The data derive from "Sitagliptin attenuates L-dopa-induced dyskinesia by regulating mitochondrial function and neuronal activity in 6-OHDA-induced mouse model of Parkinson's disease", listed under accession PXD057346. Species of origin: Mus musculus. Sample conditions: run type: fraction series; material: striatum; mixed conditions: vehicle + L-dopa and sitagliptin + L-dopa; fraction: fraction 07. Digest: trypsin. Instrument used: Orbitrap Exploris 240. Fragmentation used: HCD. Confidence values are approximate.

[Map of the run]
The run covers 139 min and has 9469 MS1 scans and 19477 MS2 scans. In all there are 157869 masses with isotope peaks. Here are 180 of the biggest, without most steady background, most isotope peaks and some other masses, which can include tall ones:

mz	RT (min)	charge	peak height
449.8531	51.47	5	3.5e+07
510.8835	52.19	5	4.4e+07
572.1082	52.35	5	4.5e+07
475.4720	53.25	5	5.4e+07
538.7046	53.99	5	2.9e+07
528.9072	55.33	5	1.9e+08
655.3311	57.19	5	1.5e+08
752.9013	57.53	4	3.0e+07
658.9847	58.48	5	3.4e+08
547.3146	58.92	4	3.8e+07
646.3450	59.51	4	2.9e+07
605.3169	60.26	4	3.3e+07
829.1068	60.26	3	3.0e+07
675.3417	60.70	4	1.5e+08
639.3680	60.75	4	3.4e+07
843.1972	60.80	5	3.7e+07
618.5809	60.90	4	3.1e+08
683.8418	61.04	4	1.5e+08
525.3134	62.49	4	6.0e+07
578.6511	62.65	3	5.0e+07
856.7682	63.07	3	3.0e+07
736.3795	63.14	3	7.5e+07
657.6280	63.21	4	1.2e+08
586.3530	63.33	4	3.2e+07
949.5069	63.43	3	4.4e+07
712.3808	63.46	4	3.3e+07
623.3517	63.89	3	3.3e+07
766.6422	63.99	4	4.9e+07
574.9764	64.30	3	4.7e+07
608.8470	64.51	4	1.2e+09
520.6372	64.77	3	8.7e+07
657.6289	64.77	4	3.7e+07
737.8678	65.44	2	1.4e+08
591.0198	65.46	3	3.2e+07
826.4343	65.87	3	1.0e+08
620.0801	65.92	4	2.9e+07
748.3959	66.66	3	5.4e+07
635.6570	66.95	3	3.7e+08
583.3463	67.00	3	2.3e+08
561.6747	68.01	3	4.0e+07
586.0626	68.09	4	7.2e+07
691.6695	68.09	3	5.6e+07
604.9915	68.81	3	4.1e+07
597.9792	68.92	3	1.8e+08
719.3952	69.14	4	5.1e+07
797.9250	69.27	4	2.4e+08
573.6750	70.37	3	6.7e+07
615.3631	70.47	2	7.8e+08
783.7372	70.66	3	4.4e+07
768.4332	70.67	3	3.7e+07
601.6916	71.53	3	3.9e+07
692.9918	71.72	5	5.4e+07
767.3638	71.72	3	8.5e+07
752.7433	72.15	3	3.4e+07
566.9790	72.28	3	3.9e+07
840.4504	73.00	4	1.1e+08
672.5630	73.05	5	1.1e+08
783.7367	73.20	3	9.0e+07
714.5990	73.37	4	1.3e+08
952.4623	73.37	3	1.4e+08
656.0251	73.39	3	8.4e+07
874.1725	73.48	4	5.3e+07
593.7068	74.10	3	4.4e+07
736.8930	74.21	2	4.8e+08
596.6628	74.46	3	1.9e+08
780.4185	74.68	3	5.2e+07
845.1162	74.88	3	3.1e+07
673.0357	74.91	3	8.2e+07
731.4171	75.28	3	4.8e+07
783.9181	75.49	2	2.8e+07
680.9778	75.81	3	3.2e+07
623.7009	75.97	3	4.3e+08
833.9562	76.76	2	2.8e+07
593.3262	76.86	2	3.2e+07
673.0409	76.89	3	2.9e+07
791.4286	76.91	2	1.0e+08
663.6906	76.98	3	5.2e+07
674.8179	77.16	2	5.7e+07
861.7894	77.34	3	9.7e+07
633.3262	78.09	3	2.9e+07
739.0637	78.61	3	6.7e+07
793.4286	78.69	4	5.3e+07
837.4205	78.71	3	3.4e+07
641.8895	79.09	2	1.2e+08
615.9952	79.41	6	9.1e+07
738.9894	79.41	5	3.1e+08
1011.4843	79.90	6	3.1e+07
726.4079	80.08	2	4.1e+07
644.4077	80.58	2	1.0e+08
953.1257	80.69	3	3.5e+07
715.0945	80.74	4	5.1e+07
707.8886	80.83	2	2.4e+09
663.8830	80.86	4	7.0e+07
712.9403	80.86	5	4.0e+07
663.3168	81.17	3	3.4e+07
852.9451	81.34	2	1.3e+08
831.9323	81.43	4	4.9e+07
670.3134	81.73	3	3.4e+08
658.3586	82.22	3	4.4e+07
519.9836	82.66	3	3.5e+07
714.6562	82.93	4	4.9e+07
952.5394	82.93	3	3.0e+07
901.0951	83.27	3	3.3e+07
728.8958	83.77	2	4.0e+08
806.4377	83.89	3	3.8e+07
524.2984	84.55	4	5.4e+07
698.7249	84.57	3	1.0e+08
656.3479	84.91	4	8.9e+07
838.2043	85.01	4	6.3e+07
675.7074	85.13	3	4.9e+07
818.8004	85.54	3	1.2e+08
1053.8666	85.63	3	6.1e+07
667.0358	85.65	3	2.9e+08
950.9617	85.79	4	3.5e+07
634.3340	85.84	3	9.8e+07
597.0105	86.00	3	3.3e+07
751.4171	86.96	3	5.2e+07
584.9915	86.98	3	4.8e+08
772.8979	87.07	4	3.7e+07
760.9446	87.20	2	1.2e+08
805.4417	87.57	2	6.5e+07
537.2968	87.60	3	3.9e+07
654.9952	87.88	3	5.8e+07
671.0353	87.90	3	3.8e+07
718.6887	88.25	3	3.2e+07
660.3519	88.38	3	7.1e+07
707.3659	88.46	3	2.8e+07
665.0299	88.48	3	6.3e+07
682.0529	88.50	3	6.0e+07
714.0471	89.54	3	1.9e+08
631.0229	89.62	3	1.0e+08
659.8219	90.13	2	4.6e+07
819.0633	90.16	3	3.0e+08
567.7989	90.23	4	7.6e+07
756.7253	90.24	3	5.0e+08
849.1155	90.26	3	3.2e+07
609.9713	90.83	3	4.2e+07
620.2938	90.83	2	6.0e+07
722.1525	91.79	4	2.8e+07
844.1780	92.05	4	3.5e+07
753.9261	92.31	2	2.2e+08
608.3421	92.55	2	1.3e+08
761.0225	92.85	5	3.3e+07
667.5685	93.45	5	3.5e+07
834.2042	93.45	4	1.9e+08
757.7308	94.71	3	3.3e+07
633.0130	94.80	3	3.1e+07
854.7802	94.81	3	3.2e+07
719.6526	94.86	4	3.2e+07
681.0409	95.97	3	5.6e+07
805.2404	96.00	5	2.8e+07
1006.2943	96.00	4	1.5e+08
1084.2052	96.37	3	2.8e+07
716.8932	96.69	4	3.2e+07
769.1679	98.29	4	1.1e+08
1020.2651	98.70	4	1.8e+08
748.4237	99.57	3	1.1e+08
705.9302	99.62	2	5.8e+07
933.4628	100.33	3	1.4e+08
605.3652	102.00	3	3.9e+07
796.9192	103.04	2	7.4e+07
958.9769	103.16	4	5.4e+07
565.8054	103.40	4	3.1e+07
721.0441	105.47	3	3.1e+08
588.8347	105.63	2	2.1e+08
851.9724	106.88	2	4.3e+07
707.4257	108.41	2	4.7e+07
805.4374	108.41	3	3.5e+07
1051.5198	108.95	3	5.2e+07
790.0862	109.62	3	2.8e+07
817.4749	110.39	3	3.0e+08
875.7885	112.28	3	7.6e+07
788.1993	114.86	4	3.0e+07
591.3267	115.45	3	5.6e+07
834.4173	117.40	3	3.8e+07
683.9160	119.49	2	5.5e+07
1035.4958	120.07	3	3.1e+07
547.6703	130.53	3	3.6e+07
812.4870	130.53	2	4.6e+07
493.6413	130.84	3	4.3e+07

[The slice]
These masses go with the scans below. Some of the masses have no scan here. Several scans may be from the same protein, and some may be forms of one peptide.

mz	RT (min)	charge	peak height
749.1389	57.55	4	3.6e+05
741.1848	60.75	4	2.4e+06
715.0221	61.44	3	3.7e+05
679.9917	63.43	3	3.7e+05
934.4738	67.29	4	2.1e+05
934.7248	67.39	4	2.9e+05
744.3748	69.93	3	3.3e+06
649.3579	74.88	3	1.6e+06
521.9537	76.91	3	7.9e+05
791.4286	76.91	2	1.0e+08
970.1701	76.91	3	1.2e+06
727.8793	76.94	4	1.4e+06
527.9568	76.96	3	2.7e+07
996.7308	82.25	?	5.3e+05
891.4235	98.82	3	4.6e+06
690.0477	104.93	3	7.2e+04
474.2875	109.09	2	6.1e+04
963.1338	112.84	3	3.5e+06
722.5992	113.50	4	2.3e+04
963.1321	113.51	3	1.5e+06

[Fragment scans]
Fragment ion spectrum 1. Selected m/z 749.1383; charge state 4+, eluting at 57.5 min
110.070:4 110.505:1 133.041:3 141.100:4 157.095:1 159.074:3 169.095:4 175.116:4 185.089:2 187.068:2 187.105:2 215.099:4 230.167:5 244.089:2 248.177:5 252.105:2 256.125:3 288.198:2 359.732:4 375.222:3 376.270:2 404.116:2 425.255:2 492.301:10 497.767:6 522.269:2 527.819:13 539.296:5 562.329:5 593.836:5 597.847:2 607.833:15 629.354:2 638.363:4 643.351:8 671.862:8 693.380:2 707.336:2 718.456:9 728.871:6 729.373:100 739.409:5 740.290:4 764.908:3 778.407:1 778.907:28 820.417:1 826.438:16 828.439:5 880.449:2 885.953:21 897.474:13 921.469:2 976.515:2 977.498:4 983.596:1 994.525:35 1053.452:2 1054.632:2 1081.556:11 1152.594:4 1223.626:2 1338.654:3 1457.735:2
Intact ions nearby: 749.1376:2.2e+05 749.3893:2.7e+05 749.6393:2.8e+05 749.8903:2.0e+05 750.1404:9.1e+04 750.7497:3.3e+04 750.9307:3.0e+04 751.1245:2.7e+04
Call: [TMT6plex]-MK[TMT6plex]PPAAC[Carbamidomethyl]AGDVVDAASPASTVNHLR
Assignment confidence: near certain, 99%
Source protein: Thimet oligopeptidase (Thop1, Q8C1A5)
Identified fragments: b10++ = 729.373, y9 = 994.525, b11++ = 778.907, b13++ = 885.953, y7 = 826.438, b7++ = 607.833, b6++ = 527.819, y8 = 897.474, y10 = 1081.556, b5++ = 492.301, b2 = 718.456, b8++ = 643.351, b9++ = 671.862, y9++ = 497.767, y4 = 539.296, y6 = 739.409, b12++ = 828.439, intact tag = 230.167, y1 = 175.116, int DV = 215.099, y5 = 638.363, b2++ = 359.732, int PA-CO = 141.100, y11 = 1152.594, y9-NH3 = 977.498, imm H = 110.070, int PA = 169.095, y13 = 1338.654, int AS = 159.074, imm C(cam) = 133.041, int ASP = 256.125, int SP = 185.089, int C[Carbamidomethyl]AGD = 404.116, y9-H2O = 976.515, y3 = 425.255, b10 = 1457.735, y4-NH3 = 522.269, b14++ = 921.469, int NH = 252.105, y12 = 1223.626, int AGD = 244.089, y2 = 288.198, y8-NH3 = 880.449, b6 = 1054.632, int DV-CO = 187.105, int DA = 187.068, int SP-CO = 157.095, b5 = 983.596

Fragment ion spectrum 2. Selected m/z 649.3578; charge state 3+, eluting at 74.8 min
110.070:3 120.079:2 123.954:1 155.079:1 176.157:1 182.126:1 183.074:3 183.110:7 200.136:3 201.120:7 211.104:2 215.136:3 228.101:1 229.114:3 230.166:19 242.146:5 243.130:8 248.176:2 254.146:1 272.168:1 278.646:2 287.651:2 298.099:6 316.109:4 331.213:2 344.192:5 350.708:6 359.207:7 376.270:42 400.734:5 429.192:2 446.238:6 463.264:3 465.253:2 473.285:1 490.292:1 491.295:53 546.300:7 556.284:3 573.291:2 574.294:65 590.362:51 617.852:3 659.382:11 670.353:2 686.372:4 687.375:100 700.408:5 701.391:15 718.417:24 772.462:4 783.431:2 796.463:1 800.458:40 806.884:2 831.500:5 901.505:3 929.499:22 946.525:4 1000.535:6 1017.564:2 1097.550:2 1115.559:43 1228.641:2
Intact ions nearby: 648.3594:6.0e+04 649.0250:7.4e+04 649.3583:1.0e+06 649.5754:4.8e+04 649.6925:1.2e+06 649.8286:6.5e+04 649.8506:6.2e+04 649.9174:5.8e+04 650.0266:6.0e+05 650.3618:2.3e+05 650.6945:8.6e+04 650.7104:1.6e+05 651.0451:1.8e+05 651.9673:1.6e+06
Call: [TMT6plex]-ESQLLEADLQVDK[TMT6plex]
Assignment confidence: near certain, 99%
Source protein: Oligophrenin-1 (Ophn1, Q99J31)
Identified fragments: b4 = 687.375, b3 = 574.294, y2 = 491.295, y3 = 590.362, b8 = 1115.559, y1 = 376.270, b5 = 800.458, y4 = 718.417, b6 = 929.499, intact tag = 230.166, y4-NH3 = 701.391, a4 = 659.382, int LE = 243.130, int DL-CO = 201.120, a3 = 546.300, b1 = 359.207, y4-H2O++ = 350.708, int EAD-H2O = 298.099, b7 = 1000.535, b2 = 446.238, int QL = 242.146, y5 = 831.500, y4-H2O = 700.408, int EAD = 316.109, y6 = 946.525, a5 = 772.462, a6 = 901.505, int DL = 229.114, b3-H2O = 556.284, int LE-CO = 215.136, int LEAD = 429.192, b9 = 1228.641, b4-NH3 = 670.353, y7 = 1017.564, y6-NH3++ = 465.253, b8-H2O = 1097.550, a1 = 331.213, b5-NH3 = 783.431, y2-H2O = 473.285

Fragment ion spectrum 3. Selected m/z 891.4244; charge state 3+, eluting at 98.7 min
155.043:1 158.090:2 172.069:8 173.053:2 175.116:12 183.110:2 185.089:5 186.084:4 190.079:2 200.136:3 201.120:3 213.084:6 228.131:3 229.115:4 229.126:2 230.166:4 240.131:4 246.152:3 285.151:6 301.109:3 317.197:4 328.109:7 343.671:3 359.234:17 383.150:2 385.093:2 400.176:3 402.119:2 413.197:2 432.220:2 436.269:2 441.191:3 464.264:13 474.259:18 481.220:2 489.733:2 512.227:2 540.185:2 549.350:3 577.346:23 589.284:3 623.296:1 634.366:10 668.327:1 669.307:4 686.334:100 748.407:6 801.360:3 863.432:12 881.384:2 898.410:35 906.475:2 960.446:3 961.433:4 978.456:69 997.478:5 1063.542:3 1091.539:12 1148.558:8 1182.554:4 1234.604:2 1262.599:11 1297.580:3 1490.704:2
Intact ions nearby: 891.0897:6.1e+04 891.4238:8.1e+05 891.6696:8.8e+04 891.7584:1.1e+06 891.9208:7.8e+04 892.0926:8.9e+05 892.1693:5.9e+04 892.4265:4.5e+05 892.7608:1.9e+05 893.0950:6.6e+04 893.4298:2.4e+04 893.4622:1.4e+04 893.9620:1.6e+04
Call: [TMT6plex]-SFLGNDDIGNLDGQVPDPDDLAR
Assignment confidence: near certain, 99%
Source protein: E3 SUMO-protein ligase RanBP2 (Ranbp2, Q9ERU9)
Identified fragments: y6 = 686.334, b7 = 978.456, y8 = 898.410, b3 = 577.346, y4 = 474.259, y3 = 359.234, b2 = 464.264, y1 = 175.116, b8 = 1091.539, b6 = 863.432, b10 = 1262.599, b4 = 634.366, b9 = 1148.558, int GN = 172.069, int DPD = 328.109, b5 = 748.407, int LGN = 285.151, int PD = 213.084, y9 = 997.478, int PD-CO = 185.089, y6-NH3 = 669.307, int DI = 229.115, b1 = 317.197, b7-NH3 = 961.433, y11 = 1182.554, intact tag = 230.166, int GQ = 186.084, y7 = 801.360, y12 = 1297.580, int DGQ = 301.109, int NL-CO = 200.136, int LGND = 400.176, int DI-CO = 201.120, y6++ = 343.671, int NL = 228.131, b7-H2O = 960.446, a8 = 1063.542, int PDDL = 441.191, a3 = 549.350, y2 = 246.152, y5 = 589.284, a2 = 436.269, a10 = 1234.604, y2-NH3 = 229.126, y1-NH3 = 158.090, int PDDLA = 512.227, int GNDD = 402.119, y8-NH3 = 881.384, b12 = 1490.704, int PDPDD = 540.185, int DG = 173.053, int FLGN = 432.220, y6-H2O = 668.327

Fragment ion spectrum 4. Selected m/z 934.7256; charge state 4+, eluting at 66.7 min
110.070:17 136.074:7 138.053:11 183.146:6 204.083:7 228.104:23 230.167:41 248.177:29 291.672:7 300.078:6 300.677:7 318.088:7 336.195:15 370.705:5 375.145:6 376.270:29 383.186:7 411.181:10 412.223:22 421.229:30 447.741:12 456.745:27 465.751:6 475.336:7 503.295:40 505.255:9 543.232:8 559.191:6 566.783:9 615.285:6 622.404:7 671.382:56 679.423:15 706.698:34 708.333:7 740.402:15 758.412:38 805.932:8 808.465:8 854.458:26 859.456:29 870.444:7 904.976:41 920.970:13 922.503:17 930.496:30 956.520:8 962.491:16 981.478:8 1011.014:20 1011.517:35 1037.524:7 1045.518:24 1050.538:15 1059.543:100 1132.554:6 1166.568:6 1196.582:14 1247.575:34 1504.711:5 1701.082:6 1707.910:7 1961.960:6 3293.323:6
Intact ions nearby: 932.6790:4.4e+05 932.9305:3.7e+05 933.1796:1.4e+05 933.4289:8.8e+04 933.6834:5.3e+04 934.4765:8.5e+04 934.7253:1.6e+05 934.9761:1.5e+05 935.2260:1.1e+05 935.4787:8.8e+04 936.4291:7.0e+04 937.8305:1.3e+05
Call: [TMT6plex]-ATTPASTAN[Deamidated]SDVSAIPPDTPSK[TMT6plex]EDNEGFVK[TMT6plex] via the M+1 peak
Assignment confidence: very likely, 90%
Source protein: C-Jun-amino-terminal kinase-interacting protein 4 (Spag9, Q58A65)
Identified fragments: y15++ = 1059.543, b5 = 671.382, intact tag = 230.167, y12++ = 904.976, b3 = 503.295, b6 = 758.412, y14++ isotope = 1011.517, y15+++ = 706.698, b11 = 1247.575, b8 = 930.496, y1 = 376.270, b7 = 859.456, y11++ = 854.458, b9 = 1045.518, y14++ = 1011.014, y6 = 922.503, y13++ = 962.491, y15-H2O++ = 1050.538, y4 = 679.423, b6-H2O = 740.402, int PPDT = 411.181, y5 = 808.465, int PASTAN[Deamidated] = 543.232, y10++ = 805.932, y7 = 1037.524, y2 = 475.336, y11 = 1707.910, int N[Deamidated]SD = 318.088, y3 = 622.404, int N[Deamidated]SD-H2O = 300.078, b10 = 1132.554, int STAN[Deamidated] = 375.145, y8 = 1166.568, b14 = 1504.711

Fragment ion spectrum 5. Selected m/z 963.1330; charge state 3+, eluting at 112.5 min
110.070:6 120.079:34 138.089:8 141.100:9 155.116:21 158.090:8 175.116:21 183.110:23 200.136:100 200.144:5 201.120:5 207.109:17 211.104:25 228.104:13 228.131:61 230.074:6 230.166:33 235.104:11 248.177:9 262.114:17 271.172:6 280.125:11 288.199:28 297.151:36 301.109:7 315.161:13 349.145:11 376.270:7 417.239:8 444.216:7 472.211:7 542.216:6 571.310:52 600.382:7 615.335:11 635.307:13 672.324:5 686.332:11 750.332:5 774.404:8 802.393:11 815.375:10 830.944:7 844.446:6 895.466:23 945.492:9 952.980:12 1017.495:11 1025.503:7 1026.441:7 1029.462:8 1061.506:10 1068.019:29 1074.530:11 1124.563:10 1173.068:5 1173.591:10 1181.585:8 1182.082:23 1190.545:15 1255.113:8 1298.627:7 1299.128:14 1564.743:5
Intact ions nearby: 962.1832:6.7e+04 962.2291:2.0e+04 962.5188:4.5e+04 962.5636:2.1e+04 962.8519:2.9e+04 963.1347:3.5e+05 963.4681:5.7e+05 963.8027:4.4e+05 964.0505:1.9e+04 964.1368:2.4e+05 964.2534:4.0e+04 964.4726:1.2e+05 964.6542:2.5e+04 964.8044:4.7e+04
Call: NLSFNITEDELK[TMT6plex]EVFEDAM[Oxidation]EIR
Assignment confidence: very likely, 90%
Source protein: Nucleolin (Ncl, P09405)
Identified fragments: a2 = 200.136, b2 = 228.131, y5-CH4SO = 571.310, b3-H2O = 297.151, imm F = 120.079, intact tag = 230.166, y2 = 288.199, b2-NH3 = 211.104, y1 = 175.116, y10-CH4SO = 1190.545, y5 = 635.307, b3 = 315.161, y6-CH4SO = 686.332, int SFN = 349.145, y9-CH4SO = 1061.506, y7-CH4SO = 815.375, y1-NH3 = 158.090, y3 = 417.239, y8 = 1026.441, b4-H2O = 444.216, int ELK[TMT6plex] = 600.382, y2-NH3 = 271.172, b6-NH3 = 672.324, y6 = 750.332

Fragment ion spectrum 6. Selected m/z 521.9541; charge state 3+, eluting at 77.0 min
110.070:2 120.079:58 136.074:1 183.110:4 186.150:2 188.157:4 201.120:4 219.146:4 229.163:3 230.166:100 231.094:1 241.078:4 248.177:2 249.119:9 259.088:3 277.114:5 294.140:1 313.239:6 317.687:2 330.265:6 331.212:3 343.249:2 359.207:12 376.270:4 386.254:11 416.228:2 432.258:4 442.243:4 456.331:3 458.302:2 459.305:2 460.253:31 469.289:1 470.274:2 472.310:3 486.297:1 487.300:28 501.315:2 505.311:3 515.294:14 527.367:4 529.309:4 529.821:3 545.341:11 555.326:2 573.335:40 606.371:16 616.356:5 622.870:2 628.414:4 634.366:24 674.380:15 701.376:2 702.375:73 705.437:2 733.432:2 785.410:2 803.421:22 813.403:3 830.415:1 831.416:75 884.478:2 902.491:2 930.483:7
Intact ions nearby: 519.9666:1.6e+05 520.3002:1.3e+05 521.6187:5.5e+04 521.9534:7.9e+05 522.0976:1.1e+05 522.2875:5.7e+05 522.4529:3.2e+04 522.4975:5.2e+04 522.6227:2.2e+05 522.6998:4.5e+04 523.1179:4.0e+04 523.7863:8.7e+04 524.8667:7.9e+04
Call: [TMT6plex]-ETLEEVFE[Dehydrated]K[TMT6plex]
Assignment confidence: very likely, 90%
Source protein: Nucleolin (Ncl, P09405)
Identified fragments: intact tag = 230.166, b5 = 831.416, b4 = 702.375, imm F = 120.079, b3 = 573.335, b2 = 460.253, y2 = 487.300, y3 = 634.366, a5 = 803.421, a4 = 674.380, b1 = 359.207, a3 = 545.341, b6 = 930.483, y3-H2O = 616.356, int EE-H2O = 241.078, a2 = 432.258, b2-H2O = 442.243, y1 = 376.270, int EE = 259.088, a1 = 331.212, b5-H2O = 813.403, y4 = 733.432, y3++ = 317.687, a6 = 902.491, b3-H2O = 555.326, y2-NH3 = 470.274, int EE-CO = 231.094, y2-H2O = 469.289

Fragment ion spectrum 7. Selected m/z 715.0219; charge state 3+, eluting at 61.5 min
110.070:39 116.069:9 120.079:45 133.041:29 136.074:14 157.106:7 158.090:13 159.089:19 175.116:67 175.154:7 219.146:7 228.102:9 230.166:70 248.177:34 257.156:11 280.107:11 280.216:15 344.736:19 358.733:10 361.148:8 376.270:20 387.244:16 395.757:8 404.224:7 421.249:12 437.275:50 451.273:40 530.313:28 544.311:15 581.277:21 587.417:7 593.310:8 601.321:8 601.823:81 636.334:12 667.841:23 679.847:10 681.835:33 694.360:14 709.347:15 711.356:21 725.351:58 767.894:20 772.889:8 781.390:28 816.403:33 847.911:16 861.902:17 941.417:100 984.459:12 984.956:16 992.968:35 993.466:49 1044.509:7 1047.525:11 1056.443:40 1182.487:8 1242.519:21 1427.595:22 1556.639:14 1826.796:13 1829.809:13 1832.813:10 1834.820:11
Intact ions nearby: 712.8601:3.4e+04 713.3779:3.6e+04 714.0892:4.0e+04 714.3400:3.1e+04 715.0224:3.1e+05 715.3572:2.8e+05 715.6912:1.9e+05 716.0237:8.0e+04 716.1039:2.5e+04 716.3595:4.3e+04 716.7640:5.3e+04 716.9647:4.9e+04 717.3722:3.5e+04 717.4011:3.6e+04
Call: [TMT6plex]-K[TMT6plex]EGQWDC[Carbamidomethyl]SLC[Carbamidomethyl]FVR
Assignment confidence: near certain, 99%
Source protein: E3 SUMO-protein ligase RanBP2 (Ranbp2, Q9ERU9)
Identified fragments: y7 = 941.417, b6++ = 601.823, intact tag = 230.166, y1 = 175.116, b8++ = 725.351, imm F = 120.079, y8 = 1056.443, b4++ = 451.273, b7++ = 681.835, imm C(cam) = 133.041, y6 = 781.390, y11 = 1427.595, y9 = 1242.519, y4 = 581.277, imm W = 159.089, b10++ = 861.902, b3++ = 387.244, b5++ = 544.311, parent-NH3+++ = 709.347, y12 = 1556.639, y5 = 694.360, y1-NH3 = 158.090, y3 = 421.249, y2-NH3 = 257.156, b2++ = 358.733, b9-H2O++ = 772.889, int C[Carbamidomethyl]SL = 361.148, b6-NH3++ = 593.310, y3-NH3 = 404.224, b1 = 587.417, y1-H2O = 157.106

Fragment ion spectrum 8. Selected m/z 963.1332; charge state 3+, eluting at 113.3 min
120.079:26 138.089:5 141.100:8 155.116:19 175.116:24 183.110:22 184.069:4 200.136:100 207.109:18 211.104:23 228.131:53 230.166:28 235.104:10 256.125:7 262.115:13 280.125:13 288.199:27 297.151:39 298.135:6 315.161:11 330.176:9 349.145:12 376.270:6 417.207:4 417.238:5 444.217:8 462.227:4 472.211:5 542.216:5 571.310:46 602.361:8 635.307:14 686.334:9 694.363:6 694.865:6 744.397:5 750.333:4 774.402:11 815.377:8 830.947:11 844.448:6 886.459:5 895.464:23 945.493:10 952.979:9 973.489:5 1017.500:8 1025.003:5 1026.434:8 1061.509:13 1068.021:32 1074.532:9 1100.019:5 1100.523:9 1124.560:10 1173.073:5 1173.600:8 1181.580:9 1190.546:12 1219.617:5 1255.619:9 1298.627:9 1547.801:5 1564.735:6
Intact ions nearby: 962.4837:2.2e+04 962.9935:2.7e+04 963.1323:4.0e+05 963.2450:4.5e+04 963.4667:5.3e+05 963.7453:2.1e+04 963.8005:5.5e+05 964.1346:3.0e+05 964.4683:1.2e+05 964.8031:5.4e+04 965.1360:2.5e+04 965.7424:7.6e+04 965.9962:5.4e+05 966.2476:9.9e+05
The same precursor as scan 5. Recurring here: scan 5's b2, b3, y1, y2, y3, y5, y6 and y8.
Call: NLSFNITEDELK[TMT6plex]EVFEDAM[Oxidation]EIR
Assignment confidence: very likely, 90%
Source protein: Nucleolin (Ncl, P09405)
Identified fragments: a2 = 200.136, b2 = 228.131, y5-CH4SO = 571.310, b3-H2O = 297.151, y16-CH4SO++ = 1068.021, intact tag = 230.166, y2 = 288.199, imm F = 120.079, y1 = 175.116, b2-NH3 = 211.104, int SF-CO = 207.109, y5 = 635.307, int FN = 262.115, y9-CH4SO = 1061.509, y10-CH4SO = 1190.546, int SFN = 349.145, b3 = 315.161, int SF = 235.104, y6-CH4SO = 686.334, y16++ isotope = 1100.523, y8 = 1026.434, b4-H2O = 444.217, y7-CH4SO = 815.377, b3-NH3 = 298.135, y16++ = 1100.019, y3 = 417.238, y11-CH4SO = 1547.801, y6 = 750.333, b4 = 462.227

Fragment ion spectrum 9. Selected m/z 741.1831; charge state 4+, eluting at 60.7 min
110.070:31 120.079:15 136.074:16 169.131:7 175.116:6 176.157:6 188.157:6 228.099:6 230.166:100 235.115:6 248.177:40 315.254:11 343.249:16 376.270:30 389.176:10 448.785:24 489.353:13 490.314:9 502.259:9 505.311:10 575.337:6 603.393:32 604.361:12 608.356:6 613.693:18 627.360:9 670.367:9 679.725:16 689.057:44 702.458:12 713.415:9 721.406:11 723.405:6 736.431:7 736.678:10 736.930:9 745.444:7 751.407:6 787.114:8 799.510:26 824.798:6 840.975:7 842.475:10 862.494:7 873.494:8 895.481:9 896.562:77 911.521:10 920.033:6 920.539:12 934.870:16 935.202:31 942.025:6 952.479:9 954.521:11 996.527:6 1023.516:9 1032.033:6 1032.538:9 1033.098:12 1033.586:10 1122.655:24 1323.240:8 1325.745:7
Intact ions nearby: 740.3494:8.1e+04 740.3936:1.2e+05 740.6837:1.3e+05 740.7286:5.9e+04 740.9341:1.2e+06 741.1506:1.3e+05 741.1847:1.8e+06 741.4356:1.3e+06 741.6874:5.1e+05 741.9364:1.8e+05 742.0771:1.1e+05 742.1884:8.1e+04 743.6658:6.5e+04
Call: [TMT6plex]-LFSSSSNATK[TMT6plex]K[TMT6plex]PEPPVNLK[TMT6plex] via the M+1 peak
Assignment confidence: near certain, 98%
Source protein: C-Jun-amino-terminal kinase-interacting protein 4 (Spag9, Q58A65)
Identified fragments: intact tag = 230.166, y6 = 896.562, b13+++ = 689.057, y3 = 603.393, y1 = 376.270, y5 = 799.510, y6++ = 448.785, y8 = 1122.655, b11+++ = 613.693, b1 = 343.249, imm F = 120.079, y2 = 489.353, b11++ isotope = 920.539, y4 = 702.458, a1 = 315.254, b14+++ = 721.406, b11-NH3++ = 911.521, parent-NH3++++ = 736.678, b2 = 490.314, b8 = 1023.516, b7 = 952.479, parent-NH3++++ isotope = 736.930, y18+++ = 873.494, b18+++ = 862.494, parent-H2O++++ = 736.431, b11++ = 920.033, b5 = 751.407, b17+++ = 824.798

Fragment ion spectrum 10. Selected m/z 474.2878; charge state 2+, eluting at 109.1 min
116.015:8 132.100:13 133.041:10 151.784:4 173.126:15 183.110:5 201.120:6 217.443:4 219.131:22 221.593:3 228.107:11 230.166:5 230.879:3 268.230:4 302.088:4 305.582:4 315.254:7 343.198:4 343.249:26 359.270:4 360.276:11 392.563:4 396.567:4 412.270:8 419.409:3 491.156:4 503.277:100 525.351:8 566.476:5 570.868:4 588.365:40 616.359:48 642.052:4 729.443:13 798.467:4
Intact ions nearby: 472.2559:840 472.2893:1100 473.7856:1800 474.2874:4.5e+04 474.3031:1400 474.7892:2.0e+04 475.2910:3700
Call: no reliable match

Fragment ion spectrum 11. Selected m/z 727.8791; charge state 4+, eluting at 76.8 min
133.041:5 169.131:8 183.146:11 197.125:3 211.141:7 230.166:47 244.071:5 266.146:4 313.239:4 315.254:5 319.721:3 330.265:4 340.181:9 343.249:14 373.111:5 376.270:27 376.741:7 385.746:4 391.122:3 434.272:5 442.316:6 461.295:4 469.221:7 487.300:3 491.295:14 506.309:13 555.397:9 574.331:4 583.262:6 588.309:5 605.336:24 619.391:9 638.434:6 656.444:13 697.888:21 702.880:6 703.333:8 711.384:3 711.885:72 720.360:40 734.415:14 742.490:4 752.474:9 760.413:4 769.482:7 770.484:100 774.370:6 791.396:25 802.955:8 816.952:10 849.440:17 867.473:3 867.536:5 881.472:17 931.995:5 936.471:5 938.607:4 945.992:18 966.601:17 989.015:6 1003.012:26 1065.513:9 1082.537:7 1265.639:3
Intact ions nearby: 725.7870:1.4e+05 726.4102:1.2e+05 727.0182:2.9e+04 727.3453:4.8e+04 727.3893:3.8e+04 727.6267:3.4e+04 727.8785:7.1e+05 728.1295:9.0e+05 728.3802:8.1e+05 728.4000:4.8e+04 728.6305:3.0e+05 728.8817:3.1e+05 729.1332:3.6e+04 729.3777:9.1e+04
Call: [TMT6plex]-LYLDDSEK[TMT6plex]PLEENLADNDK[TMT6plex]
Assignment confidence: near certain, 99%
Source protein: E3 SUMO-protein ligase RanBP2 (Ranbp2, Q9ERU9)
Identified fragments: b8++ = 711.885, intact tag = 230.166, y4 = 720.360, y1 = 376.270, b13++ = 1003.012, y5 = 791.396, y3 = 605.336, b12++ = 945.992, b5 = 849.440, b11++ = 881.472, b1 = 343.249, y2 = 491.295, b4 = 734.415, b2 = 506.309, int PL-CO = 183.146, b10++ = 816.952, b7 = 1065.513, int PLE = 340.181, b3 = 619.391, y4-NH3 = 703.333, int PL = 211.141, int PLEE = 469.221, int PLEEN = 583.262, y5-NH3 = 774.370, b8-H2O++ = 702.880, b6 = 936.471, y3-NH3 = 588.309, a1 = 315.254, int SEK[TMT6plex] = 574.331, b9++ = 760.413, int EK[TMT6plex] = 487.300

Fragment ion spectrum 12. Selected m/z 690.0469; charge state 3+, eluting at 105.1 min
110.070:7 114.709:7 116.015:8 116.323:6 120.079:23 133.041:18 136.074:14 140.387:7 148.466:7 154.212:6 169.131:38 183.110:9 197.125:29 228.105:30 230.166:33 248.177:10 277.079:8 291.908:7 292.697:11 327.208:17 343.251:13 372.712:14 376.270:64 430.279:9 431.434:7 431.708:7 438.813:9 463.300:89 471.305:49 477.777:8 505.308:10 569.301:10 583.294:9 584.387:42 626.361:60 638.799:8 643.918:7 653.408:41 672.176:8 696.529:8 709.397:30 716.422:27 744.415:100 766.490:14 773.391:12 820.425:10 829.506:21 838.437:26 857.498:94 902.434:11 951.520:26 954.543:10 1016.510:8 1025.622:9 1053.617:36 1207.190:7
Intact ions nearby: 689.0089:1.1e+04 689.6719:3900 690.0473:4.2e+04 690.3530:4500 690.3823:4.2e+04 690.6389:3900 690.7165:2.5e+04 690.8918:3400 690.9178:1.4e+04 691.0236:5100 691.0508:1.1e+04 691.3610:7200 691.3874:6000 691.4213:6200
Call: [TMT6plex]-LQLC[Carbamidomethyl]LPVLEM[Oxidation]YSK[TMT6plex]
Assignment confidence: near certain, 99%
Source protein: Exocyst complex component 6 (Exoc6, Q8R313)
Identified fragments: b4 = 744.415, b5 = 857.498, y2 = 463.300, y1 = 376.270, y3 = 626.361, b2 = 471.305, b3 = 584.387, int PV-CO = 169.131, b7 = 1053.617, intact tag = 230.166, y4-CH4SO = 709.397, int PV = 197.125, a4 = 716.422, y5-CH4SO = 838.437, y6-CH4SO = 951.520, a5 = 829.506, imm C(cam) = 133.041, imm Y = 136.074, b1 = 343.251, y4 = 773.391, y5 = 902.434, b6 = 954.543, a7 = 1025.622, int EM[Oxidation] = 277.079

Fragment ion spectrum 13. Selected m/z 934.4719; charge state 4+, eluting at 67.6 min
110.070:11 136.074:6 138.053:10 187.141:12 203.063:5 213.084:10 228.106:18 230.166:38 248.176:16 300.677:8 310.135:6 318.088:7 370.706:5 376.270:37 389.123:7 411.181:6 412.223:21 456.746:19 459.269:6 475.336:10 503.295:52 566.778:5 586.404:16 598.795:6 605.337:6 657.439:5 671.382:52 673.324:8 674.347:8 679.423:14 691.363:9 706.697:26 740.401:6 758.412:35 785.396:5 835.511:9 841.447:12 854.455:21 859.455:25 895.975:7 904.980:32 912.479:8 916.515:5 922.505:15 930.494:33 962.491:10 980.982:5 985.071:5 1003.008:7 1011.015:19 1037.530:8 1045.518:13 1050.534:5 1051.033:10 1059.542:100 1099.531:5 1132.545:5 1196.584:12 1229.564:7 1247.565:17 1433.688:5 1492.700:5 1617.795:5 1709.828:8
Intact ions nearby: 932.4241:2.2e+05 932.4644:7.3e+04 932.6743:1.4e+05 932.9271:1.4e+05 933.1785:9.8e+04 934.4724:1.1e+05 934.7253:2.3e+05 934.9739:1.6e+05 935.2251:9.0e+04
Call: [TMT6plex]-ATTPASTAN[Deamidated]SDVSAIPPDTPSK[TMT6plex]EDNEGFVK[TMT6plex]
Assignment confidence: near certain, 99%
Source protein: C-Jun-amino-terminal kinase-interacting protein 4 (Spag9, Q58A65)
Identified fragments: y15++ = 1059.542, b3 = 503.295, b5 = 671.382, intact tag = 230.166, y1 = 376.270, b6 = 758.412, b8 = 930.494, y12++ = 904.980, y15+++ = 706.697, b7 = 859.455, y11++ = 854.455, y14++ = 1011.015, b11 = 1247.565, y6 = 922.505, y4 = 679.423, b9 = 1045.518, b7-H2O = 841.447, y15-NH3++ = 1051.033, y13++ = 962.491, int PD = 213.084, y2 = 475.336, y7 = 1037.530, y14+++ = 674.347, b8-H2O = 912.479, int N[Deamidated]SD = 318.088, int AN[Deamidated]SD = 389.123, b11-H2O = 1229.564, y12-H2O++ = 895.975, int PPDT = 411.181, int PPD = 310.135, b6-H2O = 740.401, y15-H2O++ = 1050.534, b10 = 1132.545, int N[Deamidated]S = 203.063, b15 = 1617.795

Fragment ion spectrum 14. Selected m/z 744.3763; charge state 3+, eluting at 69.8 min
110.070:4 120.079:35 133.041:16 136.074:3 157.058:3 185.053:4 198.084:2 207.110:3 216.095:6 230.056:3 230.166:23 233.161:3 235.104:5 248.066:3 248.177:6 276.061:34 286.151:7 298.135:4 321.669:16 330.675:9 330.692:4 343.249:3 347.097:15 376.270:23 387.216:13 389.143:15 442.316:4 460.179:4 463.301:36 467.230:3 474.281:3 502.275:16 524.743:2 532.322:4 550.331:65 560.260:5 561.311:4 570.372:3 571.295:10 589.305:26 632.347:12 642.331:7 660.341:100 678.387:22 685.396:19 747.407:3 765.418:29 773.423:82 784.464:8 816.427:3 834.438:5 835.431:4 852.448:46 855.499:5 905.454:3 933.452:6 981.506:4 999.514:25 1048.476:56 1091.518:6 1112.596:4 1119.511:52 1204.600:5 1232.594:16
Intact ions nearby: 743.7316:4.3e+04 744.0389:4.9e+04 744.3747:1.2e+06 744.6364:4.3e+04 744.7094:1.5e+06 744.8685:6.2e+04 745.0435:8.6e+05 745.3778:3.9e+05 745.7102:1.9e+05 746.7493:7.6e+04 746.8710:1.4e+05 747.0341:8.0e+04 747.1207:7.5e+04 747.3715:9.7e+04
Call: [TMT6plex]-SGQSALC[Carbamidomethyl]DALFSSQSSK[TMT6plex]
Assignment confidence: near certain, 99%
Source protein: E3 SUMO-protein ligase RanBP2 (Ranbp2, Q9ERU9)
Identified fragments: b5 = 660.341, b6 = 773.423, y3 = 550.331, b8 = 1048.476, b9 = 1119.511, y6 = 852.448, y2 = 463.301, imm F = 120.079, int C[Carbamidomethyl]D = 276.061, y5 = 765.418, b4 = 589.305, y7 = 999.514, intact tag = 230.166, y1 = 376.270, y4 = 678.387, imm C(cam) = 133.041, b10 = 1232.594, b3 = 502.275, int C[Carbamidomethyl]DA = 347.097, int LC[Carbamidomethyl]D = 389.143, a5 = 632.347, b4-H2O = 571.295, b5-H2O = 642.331, b7 = 933.452, a9 = 1091.518, int QS = 216.095, y6-H2O = 834.438, int FS = 235.104, a10 = 1204.600, int ALC[Carbamidomethyl]D = 460.179, y8 = 1112.596, y3-H2O = 532.322, y7-H2O = 981.506, y4-H2O++ = 330.692, a4 = 561.311, int C[Carbamidomethyl]D-CO = 248.066, a7 = 905.454, int FS-CO = 207.110, a3 = 474.281, y5-H2O = 747.407, int QS-H2O = 198.084

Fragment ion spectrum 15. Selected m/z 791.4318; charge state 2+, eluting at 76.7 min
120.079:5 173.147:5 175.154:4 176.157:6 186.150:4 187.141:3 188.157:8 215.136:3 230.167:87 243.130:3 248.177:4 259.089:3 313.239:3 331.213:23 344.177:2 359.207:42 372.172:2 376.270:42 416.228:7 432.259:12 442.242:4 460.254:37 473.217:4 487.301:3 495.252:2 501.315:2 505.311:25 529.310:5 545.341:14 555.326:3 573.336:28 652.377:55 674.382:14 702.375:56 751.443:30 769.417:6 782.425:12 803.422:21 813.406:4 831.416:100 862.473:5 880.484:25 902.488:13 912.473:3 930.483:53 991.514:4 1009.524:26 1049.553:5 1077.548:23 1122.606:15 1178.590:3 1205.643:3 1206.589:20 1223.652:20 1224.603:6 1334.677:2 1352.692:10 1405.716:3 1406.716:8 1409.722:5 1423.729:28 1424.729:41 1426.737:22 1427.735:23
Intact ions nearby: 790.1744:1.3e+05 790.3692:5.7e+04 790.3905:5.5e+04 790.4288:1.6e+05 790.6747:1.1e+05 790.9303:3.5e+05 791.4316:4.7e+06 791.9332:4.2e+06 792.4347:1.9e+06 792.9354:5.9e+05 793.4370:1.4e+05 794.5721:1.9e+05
Against scan 6, the neutral mass is about 18.01 Da heavier. Shared peaks include scan 6's b1, b2, b3, b4, b5, b6 and y1. Shifted by that mass: scan 6's y2 to 505.311, y3 to 652.377, y4 to 751.443.
Call: [TMT6plex]-ETLEEVFEK[TMT6plex]
Assignment confidence: near certain, 99%
Source protein: Nucleolin (Ncl, P09405)
Identified fragments: b5 = 831.416, intact tag = 230.167, b4 = 702.375, y3 = 652.377, b6 = 930.483, b1 = 359.207, y1 = 376.270, b2 = 460.254, y4 = 751.443, b3 = 573.336, y6 = 1009.524, y2 = 505.311, y5 = 880.484, a1 = 331.213, b7 = 1077.548, a5 = 803.422, y8 = 1223.652, b8 = 1206.589, y7 = 1122.606, a3 = 545.341, a4 = 674.382, a6 = 902.488, parent-H2O++ = 782.425, a2 = 432.259, imm F = 120.079, a7 = 1049.553, y5-H2O = 862.473, y6-H2O = 991.514, b5-H2O = 813.406, int TLEE = 473.217, b2-H2O = 442.242, int TL = 215.136, b3-H2O = 555.326, int EE = 259.089, y2-H2O = 487.301, int TL-CO = 187.141, int LE = 243.130, y8-H2O = 1205.643, a8 = 1178.590, b6-H2O = 912.473, int LEE = 372.172, int TLE = 344.177

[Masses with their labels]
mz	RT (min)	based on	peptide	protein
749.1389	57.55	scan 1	[TMT6plex]-MK[TMT6plex]PPAAC[Carbamidomethyl]AGDVVDAASPASTVNHLR	Thop1
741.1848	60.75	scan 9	[TMT6plex]-LFSSSSNATK[TMT6plex]K[TMT6plex]PEPPVNLK[TMT6plex] via the M+1 peak	Spag9
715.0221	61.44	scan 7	[TMT6plex]-K[TMT6plex]EGQWDC[Carbamidomethyl]SLC[Carbamidomethyl]FVR	Ranbp2
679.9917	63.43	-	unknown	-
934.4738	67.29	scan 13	[TMT6plex]-ATTPASTAN[Deamidated]SDVSAIPPDTPSK[TMT6plex]EDNEGFVK[TMT6plex]	Spag9
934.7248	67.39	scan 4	[TMT6plex]-ATTPASTAN[Deamidated]SDVSAIPPDTPSK[TMT6plex]EDNEGFVK[TMT6plex] via the M+1 peak	Spag9
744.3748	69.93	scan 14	[TMT6plex]-SGQSALC[Carbamidomethyl]DALFSSQSSK[TMT6plex]	Ranbp2
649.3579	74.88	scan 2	[TMT6plex]-ESQLLEADLQVDK[TMT6plex]	Ophn1
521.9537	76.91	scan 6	[TMT6plex]-ETLEEVFE[Dehydrated]K[TMT6plex]	Ncl
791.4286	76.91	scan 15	[TMT6plex]-ETLEEVFEK[TMT6plex]	Ncl
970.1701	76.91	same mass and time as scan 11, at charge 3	[TMT6plex]-LYLDDSEK[TMT6plex]PLEENLADNDK[TMT6plex]	Ranbp2
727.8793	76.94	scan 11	[TMT6plex]-LYLDDSEK[TMT6plex]PLEENLADNDK[TMT6plex]	Ranbp2
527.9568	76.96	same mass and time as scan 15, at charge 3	[TMT6plex]-ETLEEVFEK[TMT6plex]	Ncl
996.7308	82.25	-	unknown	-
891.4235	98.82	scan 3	[TMT6plex]-SFLGNDDIGNLDGQVPDPDDLAR	Ranbp2
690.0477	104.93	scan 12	[TMT6plex]-LQLC[Carbamidomethyl]LPVLEM[Oxidation]YSK[TMT6plex]	Exoc6
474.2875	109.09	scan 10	unknown	-
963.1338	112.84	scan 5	NLSFNITEDELK[TMT6plex]EVFEDAM[Oxidation]EIR	Ncl
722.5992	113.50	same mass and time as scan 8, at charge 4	NLSFNITEDELK[TMT6plex]EVFEDAM[Oxidation]EIR	Ncl
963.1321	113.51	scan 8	NLSFNITEDELK[TMT6plex]EVFEDAM[Oxidation]EIR	Ncl

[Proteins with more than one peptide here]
- Scans 3, 7, 11 and 14: 4 peptides of E3 SUMO-protein ligase RanBP2 (Ranbp2, Q9ERU9). These scans cover residues 380-396, 399-421, 1558-1570 and 2525-2543 of its 3053 residues.
- Scans 4, 9 and 13: 2 peptides of C-Jun-amino-terminal kinase-interacting protein 4 (Spag9, Q58A65). These scans cover residues 274-303 and 559-577 of its 1321 residues.
- Scans 5, 6, 8 and 15: 2 peptides of Nucleolin (Ncl, P09405). These scans cover residues 401-422 and 501-509 of its 707 residues.